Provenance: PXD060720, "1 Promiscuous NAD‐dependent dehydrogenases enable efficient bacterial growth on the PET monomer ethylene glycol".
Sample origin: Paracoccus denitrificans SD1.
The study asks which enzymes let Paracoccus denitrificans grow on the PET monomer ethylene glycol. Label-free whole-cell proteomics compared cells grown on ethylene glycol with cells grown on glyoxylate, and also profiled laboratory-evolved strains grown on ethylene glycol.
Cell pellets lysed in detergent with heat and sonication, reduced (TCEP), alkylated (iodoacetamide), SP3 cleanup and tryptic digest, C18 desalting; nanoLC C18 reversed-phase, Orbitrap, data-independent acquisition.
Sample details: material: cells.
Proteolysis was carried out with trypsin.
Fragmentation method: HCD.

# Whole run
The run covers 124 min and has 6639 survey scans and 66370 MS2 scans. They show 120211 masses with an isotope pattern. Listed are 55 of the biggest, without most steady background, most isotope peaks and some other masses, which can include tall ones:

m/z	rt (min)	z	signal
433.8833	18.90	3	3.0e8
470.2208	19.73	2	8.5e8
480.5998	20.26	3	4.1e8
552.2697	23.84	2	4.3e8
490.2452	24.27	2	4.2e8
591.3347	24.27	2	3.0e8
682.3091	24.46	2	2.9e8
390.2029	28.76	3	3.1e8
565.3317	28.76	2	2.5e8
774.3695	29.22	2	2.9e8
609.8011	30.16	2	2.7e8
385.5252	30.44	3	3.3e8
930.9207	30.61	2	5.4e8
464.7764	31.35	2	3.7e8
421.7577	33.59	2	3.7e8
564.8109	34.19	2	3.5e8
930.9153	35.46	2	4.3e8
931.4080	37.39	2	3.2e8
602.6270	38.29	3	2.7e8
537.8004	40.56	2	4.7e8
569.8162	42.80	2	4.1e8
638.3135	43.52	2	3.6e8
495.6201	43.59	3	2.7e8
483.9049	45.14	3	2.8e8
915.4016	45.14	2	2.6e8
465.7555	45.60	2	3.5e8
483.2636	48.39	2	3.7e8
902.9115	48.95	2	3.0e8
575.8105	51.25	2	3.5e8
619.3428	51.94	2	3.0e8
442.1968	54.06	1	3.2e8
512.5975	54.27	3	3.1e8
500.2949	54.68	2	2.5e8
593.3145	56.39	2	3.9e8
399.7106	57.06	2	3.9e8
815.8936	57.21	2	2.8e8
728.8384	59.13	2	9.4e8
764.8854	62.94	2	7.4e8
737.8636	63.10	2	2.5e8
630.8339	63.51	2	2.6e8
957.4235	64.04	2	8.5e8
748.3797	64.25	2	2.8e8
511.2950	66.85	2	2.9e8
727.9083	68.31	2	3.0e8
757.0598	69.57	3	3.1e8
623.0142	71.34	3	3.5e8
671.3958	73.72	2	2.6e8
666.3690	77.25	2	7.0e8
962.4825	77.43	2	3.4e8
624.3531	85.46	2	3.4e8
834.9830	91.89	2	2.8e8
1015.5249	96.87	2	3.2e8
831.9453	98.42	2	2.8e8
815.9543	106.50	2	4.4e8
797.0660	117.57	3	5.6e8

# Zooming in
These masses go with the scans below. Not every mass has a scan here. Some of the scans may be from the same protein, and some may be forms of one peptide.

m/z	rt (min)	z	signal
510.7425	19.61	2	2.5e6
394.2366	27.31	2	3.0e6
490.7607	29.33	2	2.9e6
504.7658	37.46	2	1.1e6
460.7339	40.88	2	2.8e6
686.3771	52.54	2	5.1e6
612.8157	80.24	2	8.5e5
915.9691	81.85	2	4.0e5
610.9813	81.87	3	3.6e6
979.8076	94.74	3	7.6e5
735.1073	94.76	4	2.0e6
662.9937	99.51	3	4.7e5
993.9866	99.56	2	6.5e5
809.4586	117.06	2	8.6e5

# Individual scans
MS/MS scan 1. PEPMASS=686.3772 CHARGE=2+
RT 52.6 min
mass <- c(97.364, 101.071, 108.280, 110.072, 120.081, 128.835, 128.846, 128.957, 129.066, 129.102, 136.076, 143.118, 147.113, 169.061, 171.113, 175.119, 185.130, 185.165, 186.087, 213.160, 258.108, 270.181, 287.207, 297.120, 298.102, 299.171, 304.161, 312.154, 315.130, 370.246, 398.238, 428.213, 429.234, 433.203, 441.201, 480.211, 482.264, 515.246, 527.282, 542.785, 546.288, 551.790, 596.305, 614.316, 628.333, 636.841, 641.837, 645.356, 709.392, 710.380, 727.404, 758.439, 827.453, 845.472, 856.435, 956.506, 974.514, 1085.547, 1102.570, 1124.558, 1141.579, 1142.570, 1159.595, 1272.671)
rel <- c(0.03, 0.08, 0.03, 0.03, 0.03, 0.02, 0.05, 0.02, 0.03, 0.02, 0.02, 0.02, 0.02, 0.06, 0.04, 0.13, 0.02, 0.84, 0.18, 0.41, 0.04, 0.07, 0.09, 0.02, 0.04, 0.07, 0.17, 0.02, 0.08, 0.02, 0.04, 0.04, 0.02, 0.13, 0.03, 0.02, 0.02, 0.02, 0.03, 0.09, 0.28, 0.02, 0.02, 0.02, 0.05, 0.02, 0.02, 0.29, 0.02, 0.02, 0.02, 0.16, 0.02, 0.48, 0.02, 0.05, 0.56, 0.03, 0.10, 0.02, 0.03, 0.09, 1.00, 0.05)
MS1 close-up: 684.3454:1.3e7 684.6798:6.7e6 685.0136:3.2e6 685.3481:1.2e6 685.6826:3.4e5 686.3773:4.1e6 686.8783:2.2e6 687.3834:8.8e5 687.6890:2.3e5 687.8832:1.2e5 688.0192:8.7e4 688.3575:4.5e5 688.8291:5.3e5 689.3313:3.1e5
Possible peptides:
1. VLGQESLVLEER (confidence 99%)
Protein: Phosphatidyl-N-methylethanolamine N-methyltransferase (Pden_4690, A1BB57)
Identified fragments: immonium Q = 101.071 | int. LG-CO = 143.118 | int. LG = 171.113 | y1 = 175.119 | a2 = 185.165 | int. GQ = 186.087 | b2 = 213.160 | int. QE = 258.108 | b3 = 270.181 | int. GQE-H2O = 297.120 | int. LGQ = 299.171 | y2 = 304.161 | int. GQE = 315.130 | a4 = 370.246 | b4 = 398.238 | int. LGQE = 428.213 | int. ESLV = 429.234 | y3 = 433.203 | b5 = 527.282 | y9-H2O^2 = 542.785 | y4 = 546.288 | y9^2 = 551.790 | b6-H2O = 596.305 | b6 = 614.316 | y5-NH3 = 628.333 | y11^2 = 636.841 | y5 = 645.356 | b7-H2O = 709.392 | b7 = 727.404 | y6 = 758.439 | y7 = 845.472 | y8-H2O = 956.506 | y8 = 974.514 | y9-NH3 = 1085.547 | y9 = 1102.570 | y10-H2O = 1141.579 | y10-NH3 = 1142.570 | y10 = 1159.595 | y11 = 1272.671

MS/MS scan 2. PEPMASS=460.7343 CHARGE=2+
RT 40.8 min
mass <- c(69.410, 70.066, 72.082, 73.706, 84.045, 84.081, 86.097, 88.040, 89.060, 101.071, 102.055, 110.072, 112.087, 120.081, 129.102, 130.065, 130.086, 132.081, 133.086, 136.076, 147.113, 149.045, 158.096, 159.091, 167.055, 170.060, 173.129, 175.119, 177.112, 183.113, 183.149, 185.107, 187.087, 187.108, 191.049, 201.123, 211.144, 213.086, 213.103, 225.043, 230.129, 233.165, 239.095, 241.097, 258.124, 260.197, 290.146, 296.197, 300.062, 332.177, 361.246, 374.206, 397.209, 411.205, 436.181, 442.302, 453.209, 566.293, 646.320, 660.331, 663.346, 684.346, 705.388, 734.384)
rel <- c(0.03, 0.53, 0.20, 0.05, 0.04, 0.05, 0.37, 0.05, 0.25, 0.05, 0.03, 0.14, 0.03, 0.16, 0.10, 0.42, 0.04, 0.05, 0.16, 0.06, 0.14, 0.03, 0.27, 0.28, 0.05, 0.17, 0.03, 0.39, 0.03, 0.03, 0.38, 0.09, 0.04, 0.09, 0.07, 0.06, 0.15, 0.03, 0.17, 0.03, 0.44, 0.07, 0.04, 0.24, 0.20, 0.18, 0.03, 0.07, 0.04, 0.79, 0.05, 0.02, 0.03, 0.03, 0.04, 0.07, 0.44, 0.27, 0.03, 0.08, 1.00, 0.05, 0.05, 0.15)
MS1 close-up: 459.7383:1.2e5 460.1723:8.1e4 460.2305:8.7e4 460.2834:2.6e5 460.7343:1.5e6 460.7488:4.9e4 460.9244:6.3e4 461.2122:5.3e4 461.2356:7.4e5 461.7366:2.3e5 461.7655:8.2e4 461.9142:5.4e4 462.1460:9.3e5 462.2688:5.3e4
Possible peptides:
1. WAPIYDR (confidence 99%)
Protein: Phosphatidyl-N-methylethanolamine N-methyltransferase (Pden_4690, A1BB57)
Identified fragments: immonium P = 70.066 | immonium L/I = 86.097 | immonium D = 88.040 | immonium R-NH3 = 112.087 | immonium Y = 136.076 | immonium W = 159.091 | y1 = 175.119 | int. PI-CO = 183.149 | int. PI = 211.144 | a2 = 230.129 | b2 = 258.124 | y2 = 290.146 | y5^2 = 332.177 | int. PIY = 374.206 | y3-NH3 = 436.181 | y3 = 453.209 | y4 = 566.293 | y5-NH3 = 646.320 | y5 = 663.346 | y6 = 734.384

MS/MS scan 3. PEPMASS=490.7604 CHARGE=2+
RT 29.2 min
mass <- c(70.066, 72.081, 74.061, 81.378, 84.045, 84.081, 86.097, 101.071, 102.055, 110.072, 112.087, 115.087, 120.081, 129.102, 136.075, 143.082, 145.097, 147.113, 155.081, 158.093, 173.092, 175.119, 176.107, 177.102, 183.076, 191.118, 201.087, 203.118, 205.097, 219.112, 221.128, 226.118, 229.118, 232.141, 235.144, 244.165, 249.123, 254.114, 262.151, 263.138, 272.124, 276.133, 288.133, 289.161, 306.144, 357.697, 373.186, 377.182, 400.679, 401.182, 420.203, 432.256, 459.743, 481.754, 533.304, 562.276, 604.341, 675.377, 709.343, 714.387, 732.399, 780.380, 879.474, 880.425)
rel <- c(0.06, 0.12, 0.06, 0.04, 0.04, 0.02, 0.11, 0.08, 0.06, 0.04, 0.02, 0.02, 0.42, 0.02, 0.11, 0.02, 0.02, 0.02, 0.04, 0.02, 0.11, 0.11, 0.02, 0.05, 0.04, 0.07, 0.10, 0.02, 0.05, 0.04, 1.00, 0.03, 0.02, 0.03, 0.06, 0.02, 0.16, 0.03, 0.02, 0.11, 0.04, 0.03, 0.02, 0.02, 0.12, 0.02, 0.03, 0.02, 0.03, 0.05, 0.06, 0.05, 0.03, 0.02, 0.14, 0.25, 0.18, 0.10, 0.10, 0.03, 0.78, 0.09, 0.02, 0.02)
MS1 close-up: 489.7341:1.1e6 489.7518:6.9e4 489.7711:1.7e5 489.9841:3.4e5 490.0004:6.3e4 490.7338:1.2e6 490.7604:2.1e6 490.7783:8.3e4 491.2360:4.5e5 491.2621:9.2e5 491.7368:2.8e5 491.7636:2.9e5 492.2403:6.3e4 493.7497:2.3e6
Possible peptides:
1. TFGAATSIGR (confidence 99%)
Protein: Phosphatidyl-N-methylethanolamine N-methyltransferase (Pden_4690, A1BB57)
Identified fragments: a1 = 74.061 | immonium L/I = 86.097 | immonium R-NH3 = 112.087 | int. AA-CO = 115.087 | immonium F = 120.081 | int. AA = 143.082 | int. AT-CO = 145.097 | int. AT-H2O = 155.081 | y1-NH3 = 158.093 | int. AT = 173.092 | y1 = 175.119 | int. FG-CO = 177.102 | int. FG = 205.097 | a2 = 221.128 | y2 = 232.141 | b2 = 249.123 | int. FGA = 276.133 | b3-H2O = 288.133 | b3 = 306.144 | y8-H2O^2 = 357.697 | b4 = 377.182 | y4 = 432.256 | precursor-H2O^2 = 481.754 | y5 = 533.304 | y6 = 604.341 | y7 = 675.377 | y8-H2O = 714.387 | y8 = 732.399 | y9 = 879.474
Likely also present: EAAFAAMNR/2 at m/z 490.73, with b2 = 201.087 | b3 = 272.124 | y2 = 289.161 | y3 = 420.203 | y5 = 562.276 | y6 = 709.343 | y7 = 780.380

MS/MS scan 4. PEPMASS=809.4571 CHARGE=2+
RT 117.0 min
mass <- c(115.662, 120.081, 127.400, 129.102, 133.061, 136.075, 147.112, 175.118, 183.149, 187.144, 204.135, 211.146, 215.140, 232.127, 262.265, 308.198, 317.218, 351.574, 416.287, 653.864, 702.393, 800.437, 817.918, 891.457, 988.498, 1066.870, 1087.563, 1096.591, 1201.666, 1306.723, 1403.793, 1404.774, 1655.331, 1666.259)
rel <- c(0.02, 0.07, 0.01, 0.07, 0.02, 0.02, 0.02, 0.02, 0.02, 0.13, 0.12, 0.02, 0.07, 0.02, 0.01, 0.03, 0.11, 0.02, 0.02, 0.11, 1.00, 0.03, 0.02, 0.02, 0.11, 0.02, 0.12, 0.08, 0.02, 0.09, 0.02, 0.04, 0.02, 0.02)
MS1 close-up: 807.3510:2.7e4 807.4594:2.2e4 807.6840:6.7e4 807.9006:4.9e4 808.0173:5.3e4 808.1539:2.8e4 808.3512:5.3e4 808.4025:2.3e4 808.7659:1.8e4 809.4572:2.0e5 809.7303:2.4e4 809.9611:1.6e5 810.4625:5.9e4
Possible peptides:
1. TLPPLGMMTFLVLGK (confidence 99%)
Protein: Phosphatidyl-N-methylethanolamine N-methyltransferase (Pden_4690, A1BB57)
Identified fragments: immonium F = 120.081 | y1-H2O = 129.102 | y1 = 147.112 | int. LP-CO = 183.149 | a2 = 187.144 | y2 = 204.135 | int. LP = 211.146 | b2 = 215.140 | int. LPP = 308.198 | y3 = 317.218 | y4 = 416.287 | y12^2 = 653.864 | y13^2 = 702.393 | y10 = 1096.591 | y12 = 1306.723 | y13 = 1403.793

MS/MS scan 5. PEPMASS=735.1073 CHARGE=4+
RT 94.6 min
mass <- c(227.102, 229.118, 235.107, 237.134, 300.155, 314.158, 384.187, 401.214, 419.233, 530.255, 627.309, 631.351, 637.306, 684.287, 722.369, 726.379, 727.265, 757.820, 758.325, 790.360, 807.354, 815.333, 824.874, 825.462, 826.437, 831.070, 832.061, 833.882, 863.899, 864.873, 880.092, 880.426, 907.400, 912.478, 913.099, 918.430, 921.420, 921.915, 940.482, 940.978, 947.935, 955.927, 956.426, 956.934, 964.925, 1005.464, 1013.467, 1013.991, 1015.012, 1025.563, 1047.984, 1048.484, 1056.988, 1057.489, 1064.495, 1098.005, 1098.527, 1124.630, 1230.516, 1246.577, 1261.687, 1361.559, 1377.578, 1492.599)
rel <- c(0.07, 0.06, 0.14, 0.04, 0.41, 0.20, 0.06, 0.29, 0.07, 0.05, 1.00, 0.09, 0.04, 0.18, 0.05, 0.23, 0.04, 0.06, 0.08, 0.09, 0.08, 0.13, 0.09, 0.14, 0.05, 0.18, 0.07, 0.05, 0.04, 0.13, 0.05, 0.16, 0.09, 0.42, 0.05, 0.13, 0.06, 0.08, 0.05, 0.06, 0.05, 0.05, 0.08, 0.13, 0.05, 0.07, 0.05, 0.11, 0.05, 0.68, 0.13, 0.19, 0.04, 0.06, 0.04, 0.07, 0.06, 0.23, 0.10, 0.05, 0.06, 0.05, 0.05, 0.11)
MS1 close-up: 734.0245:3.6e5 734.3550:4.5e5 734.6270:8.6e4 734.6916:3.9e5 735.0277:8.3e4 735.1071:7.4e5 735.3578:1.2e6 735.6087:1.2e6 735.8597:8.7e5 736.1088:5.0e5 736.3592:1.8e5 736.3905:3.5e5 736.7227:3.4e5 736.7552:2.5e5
Possible peptides:
1. ALDFPDDHFDTVTAMHVLSVVPEPER (confidence 99%)
Protein: Phosphatidyl-N-methylethanolamine N-methyltransferase (Pden_4690, A1BB57)
Identified fragments: int. PE = 227.102 | int. LD = 229.118 | int. HV = 237.134 | b3 = 300.155 | y5^2 = 314.158 | y3-NH3 = 384.187 | y3 = 401.214 | y4 = 530.255 | y5 = 627.309 | y11^2 = 631.351 | y6 = 726.379 | int. PDDHFD = 727.265 | y22^3 = 831.070 | y23^3 = 880.092 | y23^3 iso1 = 880.426 | b16^2 = 907.400 | y8 = 912.478 | y24^3 = 918.430 | y17^2 = 940.482 | y17^2 iso1 = 940.978 | b17^2 = 956.934 | b18^2 = 1013.467 | y9 = 1025.563 | b19-H2O^2 = 1047.984 | b19-H2O^2 iso1 = 1048.484 | b19^2 = 1056.988 | b19^2 iso1 = 1057.489 | y10 = 1124.630 | y11 = 1261.687

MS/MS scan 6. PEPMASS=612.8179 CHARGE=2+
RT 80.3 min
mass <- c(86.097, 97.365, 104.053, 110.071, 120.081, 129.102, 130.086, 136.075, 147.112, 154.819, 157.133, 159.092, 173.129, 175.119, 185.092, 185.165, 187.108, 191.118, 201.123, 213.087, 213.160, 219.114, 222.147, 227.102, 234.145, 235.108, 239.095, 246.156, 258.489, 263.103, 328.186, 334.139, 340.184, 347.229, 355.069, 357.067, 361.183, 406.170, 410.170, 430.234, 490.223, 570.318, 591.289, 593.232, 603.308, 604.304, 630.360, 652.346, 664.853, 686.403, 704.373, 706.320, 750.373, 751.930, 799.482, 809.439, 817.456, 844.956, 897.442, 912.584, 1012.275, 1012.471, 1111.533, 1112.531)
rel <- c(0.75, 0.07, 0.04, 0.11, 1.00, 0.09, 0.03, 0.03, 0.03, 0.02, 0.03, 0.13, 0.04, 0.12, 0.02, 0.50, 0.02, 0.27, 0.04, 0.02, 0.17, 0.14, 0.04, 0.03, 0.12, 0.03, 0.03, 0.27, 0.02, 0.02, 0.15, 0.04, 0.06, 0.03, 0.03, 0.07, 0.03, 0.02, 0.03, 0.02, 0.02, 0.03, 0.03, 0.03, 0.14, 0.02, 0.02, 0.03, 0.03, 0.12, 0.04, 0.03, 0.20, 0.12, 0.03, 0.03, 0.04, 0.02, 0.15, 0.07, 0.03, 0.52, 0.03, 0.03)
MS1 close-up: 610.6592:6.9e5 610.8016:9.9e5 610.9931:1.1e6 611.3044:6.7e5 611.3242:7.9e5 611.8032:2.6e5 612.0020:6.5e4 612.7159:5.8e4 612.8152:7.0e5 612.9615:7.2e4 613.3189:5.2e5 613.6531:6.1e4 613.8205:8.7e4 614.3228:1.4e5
Possible peptides:
1. LVDFFLEDAR (confidence 99%)
Protein: Permease YjgP/YjgQ family protein (Pden_0902, A1B0G9)
Identified fragments: immonium L/I = 86.097 | immonium F = 120.081 | y1 = 175.119 | a2 = 185.165 | b2 = 213.160 | int. DF-CO = 235.108 | y2 = 246.156 | int. DF = 263.103 | b3 = 328.186 | y3 = 361.183 | int. DFF = 410.170 | y4 = 490.223 | y5 = 603.308 | precursor-NH3^2 = 604.304 | y6 = 750.373 | y7 = 897.442 | y8 = 1012.471 | y9 = 1111.533 | y9 iso1 = 1112.531

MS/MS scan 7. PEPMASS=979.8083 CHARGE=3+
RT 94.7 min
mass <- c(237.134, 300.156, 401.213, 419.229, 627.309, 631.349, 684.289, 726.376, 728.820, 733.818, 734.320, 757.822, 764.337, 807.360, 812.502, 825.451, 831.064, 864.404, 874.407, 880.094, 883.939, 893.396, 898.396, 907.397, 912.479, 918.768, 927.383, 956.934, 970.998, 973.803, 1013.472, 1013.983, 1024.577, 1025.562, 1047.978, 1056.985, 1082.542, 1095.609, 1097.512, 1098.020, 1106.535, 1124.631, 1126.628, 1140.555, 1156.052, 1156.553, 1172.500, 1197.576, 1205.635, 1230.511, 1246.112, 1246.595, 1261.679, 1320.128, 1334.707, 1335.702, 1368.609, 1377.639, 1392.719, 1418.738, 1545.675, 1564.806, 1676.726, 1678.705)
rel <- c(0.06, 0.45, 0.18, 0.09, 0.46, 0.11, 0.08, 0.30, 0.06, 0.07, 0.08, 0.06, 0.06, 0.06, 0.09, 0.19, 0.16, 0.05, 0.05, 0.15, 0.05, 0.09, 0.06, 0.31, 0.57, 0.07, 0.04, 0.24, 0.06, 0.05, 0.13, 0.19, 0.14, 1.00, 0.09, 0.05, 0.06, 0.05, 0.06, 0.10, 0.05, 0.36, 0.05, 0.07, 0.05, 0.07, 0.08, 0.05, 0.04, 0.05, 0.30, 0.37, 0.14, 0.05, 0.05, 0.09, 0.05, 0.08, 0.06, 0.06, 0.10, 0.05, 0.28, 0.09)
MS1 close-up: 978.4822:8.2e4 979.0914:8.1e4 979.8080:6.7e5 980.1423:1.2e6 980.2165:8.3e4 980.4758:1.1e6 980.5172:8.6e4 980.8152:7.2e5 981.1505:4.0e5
Same neutral mass as scan 5, at another charge and at about the same time. The peaks in common include scan 5's y5, y6, y8, y9, y10, y11, y11^2 and y23^3.
Possible peptides:
1. ALDFPDDHFDTVTAMHVLSVVPEPER (confidence 99%)
Protein: Phosphatidyl-N-methylethanolamine N-methyltransferase (Pden_4690, A1BB57)
Identified fragments: int. HV = 237.134 | b3 = 300.156 | y3 = 401.213 | y5 = 627.309 | y11^2 = 631.349 | y6 = 726.376 | b13-H2O^2 = 728.820 | b14-H2O^2 = 764.337 | y7 = 825.451 | y23^3 = 880.094 | b16-H2O^2 = 898.396 | b16^2 = 907.397 | y8 = 912.479 | b17^2 = 956.934 | precursor-H2O^3 = 973.803 | b18^2 = 1013.472 | y9 = 1025.562 | b19-H2O^2 = 1047.978 | b19^2 = 1056.985 | y19^2 = 1082.542 | b20-H2O^2 = 1097.512 | b20-H2O^2 iso1 = 1098.020 | b20^2 = 1106.535 | y10 = 1124.631 | b21^2 = 1156.052 | b21^2 iso1 = 1156.553 | y21^2 = 1197.576 | y22^2 = 1246.112 | y11 = 1261.679 | y12 = 1392.719 | b14 = 1545.675 | y14 = 1564.806 | b15 = 1676.726

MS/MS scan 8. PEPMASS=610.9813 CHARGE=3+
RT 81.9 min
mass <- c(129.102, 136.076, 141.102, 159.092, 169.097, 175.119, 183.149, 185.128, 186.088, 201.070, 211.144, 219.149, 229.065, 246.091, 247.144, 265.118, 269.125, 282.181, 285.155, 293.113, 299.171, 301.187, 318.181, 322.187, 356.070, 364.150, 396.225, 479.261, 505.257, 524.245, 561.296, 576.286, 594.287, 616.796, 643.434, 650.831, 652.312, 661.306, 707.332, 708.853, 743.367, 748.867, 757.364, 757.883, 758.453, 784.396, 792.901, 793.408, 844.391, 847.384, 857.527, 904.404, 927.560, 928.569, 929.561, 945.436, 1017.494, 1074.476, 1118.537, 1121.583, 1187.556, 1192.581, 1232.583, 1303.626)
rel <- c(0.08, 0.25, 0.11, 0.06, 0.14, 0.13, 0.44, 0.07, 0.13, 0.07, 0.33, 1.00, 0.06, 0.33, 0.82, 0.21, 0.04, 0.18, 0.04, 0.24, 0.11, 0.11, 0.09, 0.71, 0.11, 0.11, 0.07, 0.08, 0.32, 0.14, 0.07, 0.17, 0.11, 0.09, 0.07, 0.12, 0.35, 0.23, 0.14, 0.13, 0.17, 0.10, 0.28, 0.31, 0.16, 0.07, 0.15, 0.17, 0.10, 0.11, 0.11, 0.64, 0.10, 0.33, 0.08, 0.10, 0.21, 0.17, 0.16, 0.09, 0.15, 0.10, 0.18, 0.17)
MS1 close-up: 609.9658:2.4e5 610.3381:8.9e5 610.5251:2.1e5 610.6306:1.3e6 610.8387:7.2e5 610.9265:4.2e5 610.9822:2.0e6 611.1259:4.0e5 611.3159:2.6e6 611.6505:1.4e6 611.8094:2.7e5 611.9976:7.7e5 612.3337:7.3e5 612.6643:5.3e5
Possible peptides:
1. VFAPLANTIGWHSDFR (confidence 99%)
Protein: Phosphatidyl-N-methylethanolamine N-methyltransferase (Pden_4690, A1BB57)
Identified fragments: int. AP-CO = 141.102 | immonium W = 159.092 | int. AP = 169.097 | y1 = 175.119 | int. PL-CO = 183.149 | int. LA = 185.128 | int. AN = 186.088 | int. PL = 211.144 | a2 = 219.149 | b2 = 247.144 | int. APL = 282.181 | int. LAN = 299.171 | b3 = 318.181 | y2 = 322.187 | int. PLAN = 396.225 | y13^3 = 505.257 | y4 = 524.245 | y10^2 = 616.796 | y11^2 = 652.312 | y5 = 661.306 | y12^2 = 708.853 | y13-NH3^2 = 748.867 | y14^2 = 792.901 | y14^2 iso1 = 793.408 | y6 = 847.384 | y7 = 904.404 | y8 = 1017.494 | y9 = 1118.537 | y10 = 1232.583 | y11 = 1303.626
Likely also present: MNVGQILETHMGWASR/3 at m/z 610.63, with b2 = 246.091 | y5 = 576.286 | y6 = 707.332 | y7 = 844.391 | y8 = 945.436 | y9 = 1074.476 | y10 = 1187.556

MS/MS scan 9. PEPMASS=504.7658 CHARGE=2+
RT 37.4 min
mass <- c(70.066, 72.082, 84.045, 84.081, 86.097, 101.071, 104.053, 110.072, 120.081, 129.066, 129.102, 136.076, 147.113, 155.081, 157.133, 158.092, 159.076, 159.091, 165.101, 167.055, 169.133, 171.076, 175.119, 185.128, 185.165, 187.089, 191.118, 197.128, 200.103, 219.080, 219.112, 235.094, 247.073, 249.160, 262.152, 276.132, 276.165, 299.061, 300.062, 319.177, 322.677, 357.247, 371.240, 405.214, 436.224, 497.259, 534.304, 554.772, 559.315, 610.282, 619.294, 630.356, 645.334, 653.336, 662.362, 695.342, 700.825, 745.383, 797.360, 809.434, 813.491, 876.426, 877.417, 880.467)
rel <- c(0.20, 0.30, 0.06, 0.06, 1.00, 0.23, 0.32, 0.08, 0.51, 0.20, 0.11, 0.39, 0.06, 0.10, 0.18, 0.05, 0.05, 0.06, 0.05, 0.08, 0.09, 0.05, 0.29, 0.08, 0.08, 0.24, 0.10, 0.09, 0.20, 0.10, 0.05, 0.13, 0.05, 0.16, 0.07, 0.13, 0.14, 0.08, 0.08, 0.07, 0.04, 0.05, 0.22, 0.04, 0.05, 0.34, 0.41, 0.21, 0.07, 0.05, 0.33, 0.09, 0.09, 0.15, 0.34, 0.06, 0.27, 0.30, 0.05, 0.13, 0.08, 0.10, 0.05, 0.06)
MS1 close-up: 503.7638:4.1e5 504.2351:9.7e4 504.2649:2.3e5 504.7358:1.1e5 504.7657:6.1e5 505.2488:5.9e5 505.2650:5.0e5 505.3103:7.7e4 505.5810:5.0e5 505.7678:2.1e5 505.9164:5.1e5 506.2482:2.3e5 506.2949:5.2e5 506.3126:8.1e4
Possible peptides:
1. AGAFQYPVR (confidence 99%)
Protein: Permease YjgP/YjgQ family protein (Pden_0902, A1B0G9)
Identified fragments: immonium P = 70.066 | immonium V = 72.082 | immonium Q-NH3 = 84.045 | a2 = 101.071 | immonium F = 120.081 | b2 = 129.066 | immonium Y = 136.076 | y1-NH3 = 158.092 | y1 = 175.119 | b3 = 200.103 | int. GAF = 276.132 | y3 = 371.240 | y4 = 534.304 | y5-NH3 = 645.334 | y5 = 662.362 | y6 = 809.434 | y7 = 880.467

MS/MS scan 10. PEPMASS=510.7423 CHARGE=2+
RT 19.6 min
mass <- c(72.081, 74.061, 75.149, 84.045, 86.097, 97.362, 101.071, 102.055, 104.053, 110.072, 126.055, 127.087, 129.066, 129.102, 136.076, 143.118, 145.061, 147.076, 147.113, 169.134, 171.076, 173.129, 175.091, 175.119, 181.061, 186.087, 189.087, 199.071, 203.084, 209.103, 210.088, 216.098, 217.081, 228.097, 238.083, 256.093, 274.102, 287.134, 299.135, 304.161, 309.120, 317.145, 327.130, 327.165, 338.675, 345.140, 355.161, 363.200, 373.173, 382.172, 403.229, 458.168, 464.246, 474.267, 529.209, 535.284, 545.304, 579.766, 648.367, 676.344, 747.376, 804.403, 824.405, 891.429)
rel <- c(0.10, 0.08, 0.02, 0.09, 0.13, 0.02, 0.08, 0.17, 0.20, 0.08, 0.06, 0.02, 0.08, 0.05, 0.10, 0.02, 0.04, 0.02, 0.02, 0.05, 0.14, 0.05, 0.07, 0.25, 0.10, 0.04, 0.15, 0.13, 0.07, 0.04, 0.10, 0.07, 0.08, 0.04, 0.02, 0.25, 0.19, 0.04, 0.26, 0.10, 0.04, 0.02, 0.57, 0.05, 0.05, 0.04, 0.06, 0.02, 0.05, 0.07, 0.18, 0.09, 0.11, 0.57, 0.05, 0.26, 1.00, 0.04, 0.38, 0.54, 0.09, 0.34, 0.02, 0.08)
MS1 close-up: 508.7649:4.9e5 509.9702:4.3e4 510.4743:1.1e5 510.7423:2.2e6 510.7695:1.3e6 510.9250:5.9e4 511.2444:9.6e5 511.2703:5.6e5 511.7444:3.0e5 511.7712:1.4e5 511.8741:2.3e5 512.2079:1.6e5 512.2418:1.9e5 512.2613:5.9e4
Possible peptides:
1. ESGAMAAVER (confidence 99%)
Protein: Phosphatidyl-N-methylethanolamine N-methyltransferase (Pden_4690, A1BB57)
Identified fragments: immonium V = 72.081 | immonium E-H2O = 84.045 | int. GA-CO = 101.071 | a1 = 102.055 | immonium M = 104.053 | int. GA = 129.066 | int. SG = 145.061 | int. AM-CO = 175.091 | y1 = 175.119 | a2 = 189.087 | b2-H2O = 199.071 | int. AM = 203.084 | int. SGA = 216.098 | b2 = 217.081 | b3-H2O = 256.093 | b3 = 274.102 | y2-NH3 = 287.134 | y2 = 304.161 | a4 = 317.145 | b4-H2O = 327.130 | y6^2 = 338.675 | b4 = 345.140 | y3 = 403.229 | b5-H2O = 458.168 | y4 = 474.267 | b6-H2O = 529.209 | y5 = 545.304 | y6 = 676.344 | y7 = 747.376 | y8 = 804.403 | y9 = 891.429
Likely also present: GDTVLATSTR/2 at m/z 510.77, with y3 = 363.200 | b4 = 373.173 | y4 = 464.246 | y5 = 535.284 | y6 = 648.367

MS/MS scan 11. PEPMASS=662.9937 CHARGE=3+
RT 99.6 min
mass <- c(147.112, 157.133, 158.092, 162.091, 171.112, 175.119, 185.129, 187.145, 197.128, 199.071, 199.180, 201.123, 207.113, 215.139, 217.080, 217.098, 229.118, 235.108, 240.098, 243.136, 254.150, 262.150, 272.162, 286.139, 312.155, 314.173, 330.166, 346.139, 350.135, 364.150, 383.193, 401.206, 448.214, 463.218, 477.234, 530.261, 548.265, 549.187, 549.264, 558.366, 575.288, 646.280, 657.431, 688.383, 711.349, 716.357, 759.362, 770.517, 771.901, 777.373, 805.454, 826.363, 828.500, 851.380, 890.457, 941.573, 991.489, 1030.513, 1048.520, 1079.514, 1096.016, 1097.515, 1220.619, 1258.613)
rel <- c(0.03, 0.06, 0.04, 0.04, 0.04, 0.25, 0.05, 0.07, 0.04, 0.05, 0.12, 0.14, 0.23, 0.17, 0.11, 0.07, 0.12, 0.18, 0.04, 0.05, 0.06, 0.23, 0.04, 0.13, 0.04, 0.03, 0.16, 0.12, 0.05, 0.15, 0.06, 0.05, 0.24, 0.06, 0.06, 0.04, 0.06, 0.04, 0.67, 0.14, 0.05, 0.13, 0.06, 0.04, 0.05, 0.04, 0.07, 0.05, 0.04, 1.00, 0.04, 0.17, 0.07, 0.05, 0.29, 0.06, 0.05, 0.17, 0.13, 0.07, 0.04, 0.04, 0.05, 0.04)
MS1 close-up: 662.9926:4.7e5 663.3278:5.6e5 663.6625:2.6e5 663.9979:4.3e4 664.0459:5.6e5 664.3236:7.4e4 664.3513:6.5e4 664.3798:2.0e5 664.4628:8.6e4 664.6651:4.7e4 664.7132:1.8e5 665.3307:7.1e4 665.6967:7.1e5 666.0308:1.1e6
Possible peptides:
1. FSELAYDLGTLIDTGESR (confidence 99%)
Protein: Permease YjgP/YjgQ family protein (Pden_0902, A1B0G9)
Identified fragments: int. LA-CO = 157.133 | y1-NH3 = 158.092 | int. LG = 171.112 | y1 = 175.119 | int. LA = 185.129 | int. TL-CO = 187.145 | int. TL-H2O = 197.128 | int. SE-H2O = 199.071 | int. DL-CO = 201.123 | a2 = 207.113 | int. TL = 215.139 | int. SE = 217.080 | b2-H2O = 217.098 | int. DL = 229.118 | b2 = 235.108 | int. EL = 243.136 | int. LGT-H2O = 254.150 | y2 = 262.150 | int. LGT = 272.162 | int. DLG = 286.139 | int. SEL-H2O = 312.155 | int. ELA = 314.173 | int. SEL = 330.166 | b3-H2O = 346.139 | int. AYD = 350.135 | b3 = 364.150 | y4 = 448.214 | int. LAYD = 463.218 | b4 = 477.234 | b5-H2O = 530.261 | b5 = 548.265 | y5 = 549.264 | y6-H2O = 646.280 | y7-H2O = 759.362 | y7 = 777.373 | b7 = 826.363 | y8 = 890.457 | y10-H2O = 1030.513 | y10 = 1048.520 | b10 = 1097.515

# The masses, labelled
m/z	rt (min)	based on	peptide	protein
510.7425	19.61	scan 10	ESGAMAAVER	Phosphatidyl-N-methylethanolamine N-methyltransferase (A1BB57)
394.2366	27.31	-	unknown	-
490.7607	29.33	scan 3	TFGAATSIGR	Phosphatidyl-N-methylethanolamine N-methyltransferase (A1BB57)
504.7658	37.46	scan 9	AGAFQYPVR	Permease YjgP/YjgQ family protein (A1B0G9)
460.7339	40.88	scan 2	WAPIYDR	Phosphatidyl-N-methylethanolamine N-methyltransferase (A1BB57)
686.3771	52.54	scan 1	VLGQESLVLEER	Phosphatidyl-N-methylethanolamine N-methyltransferase (A1BB57)
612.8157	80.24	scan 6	LVDFFLEDAR	Permease YjgP/YjgQ family protein (A1B0G9)
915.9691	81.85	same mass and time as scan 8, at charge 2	VFAPLANTIGWHSDFR	Phosphatidyl-N-methylethanolamine N-methyltransferase (A1BB57)
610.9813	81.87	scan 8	VFAPLANTIGWHSDFR	Phosphatidyl-N-methylethanolamine N-methyltransferase (A1BB57)
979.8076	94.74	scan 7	ALDFPDDHFDTVTAMHVLSVVPEPER	Phosphatidyl-N-methylethanolamine N-methyltransferase (A1BB57)
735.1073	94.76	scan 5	ALDFPDDHFDTVTAMHVLSVVPEPER	Phosphatidyl-N-methylethanolamine N-methyltransferase (A1BB57)
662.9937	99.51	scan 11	FSELAYDLGTLIDTGESR	Permease YjgP/YjgQ family protein (A1B0G9)
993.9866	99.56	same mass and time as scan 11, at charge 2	FSELAYDLGTLIDTGESR	Permease YjgP/YjgQ family protein (A1B0G9)
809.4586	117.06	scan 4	TLPPLGMMTFLVLGK	Phosphatidyl-N-methylethanolamine N-methyltransferase (A1BB57)

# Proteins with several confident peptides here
- Scans 1, 2, 3, 4, 5, 7, 8 and 10: 7 peptides of Phosphatidyl-N-methylethanolamine N-methyltransferase (Pden_4690, A1BB57). These scans cover residues 13-29, 98-123, 147-172, 176-187 and 189-203 of its 206 residues.
- Scans 6, 9 and 11: 3 peptides of Permease YjgP/YjgQ family protein (Pden_0902, A1B0G9). These scans cover residues 147-155, 170-179 and 227-244 of its 382 residues.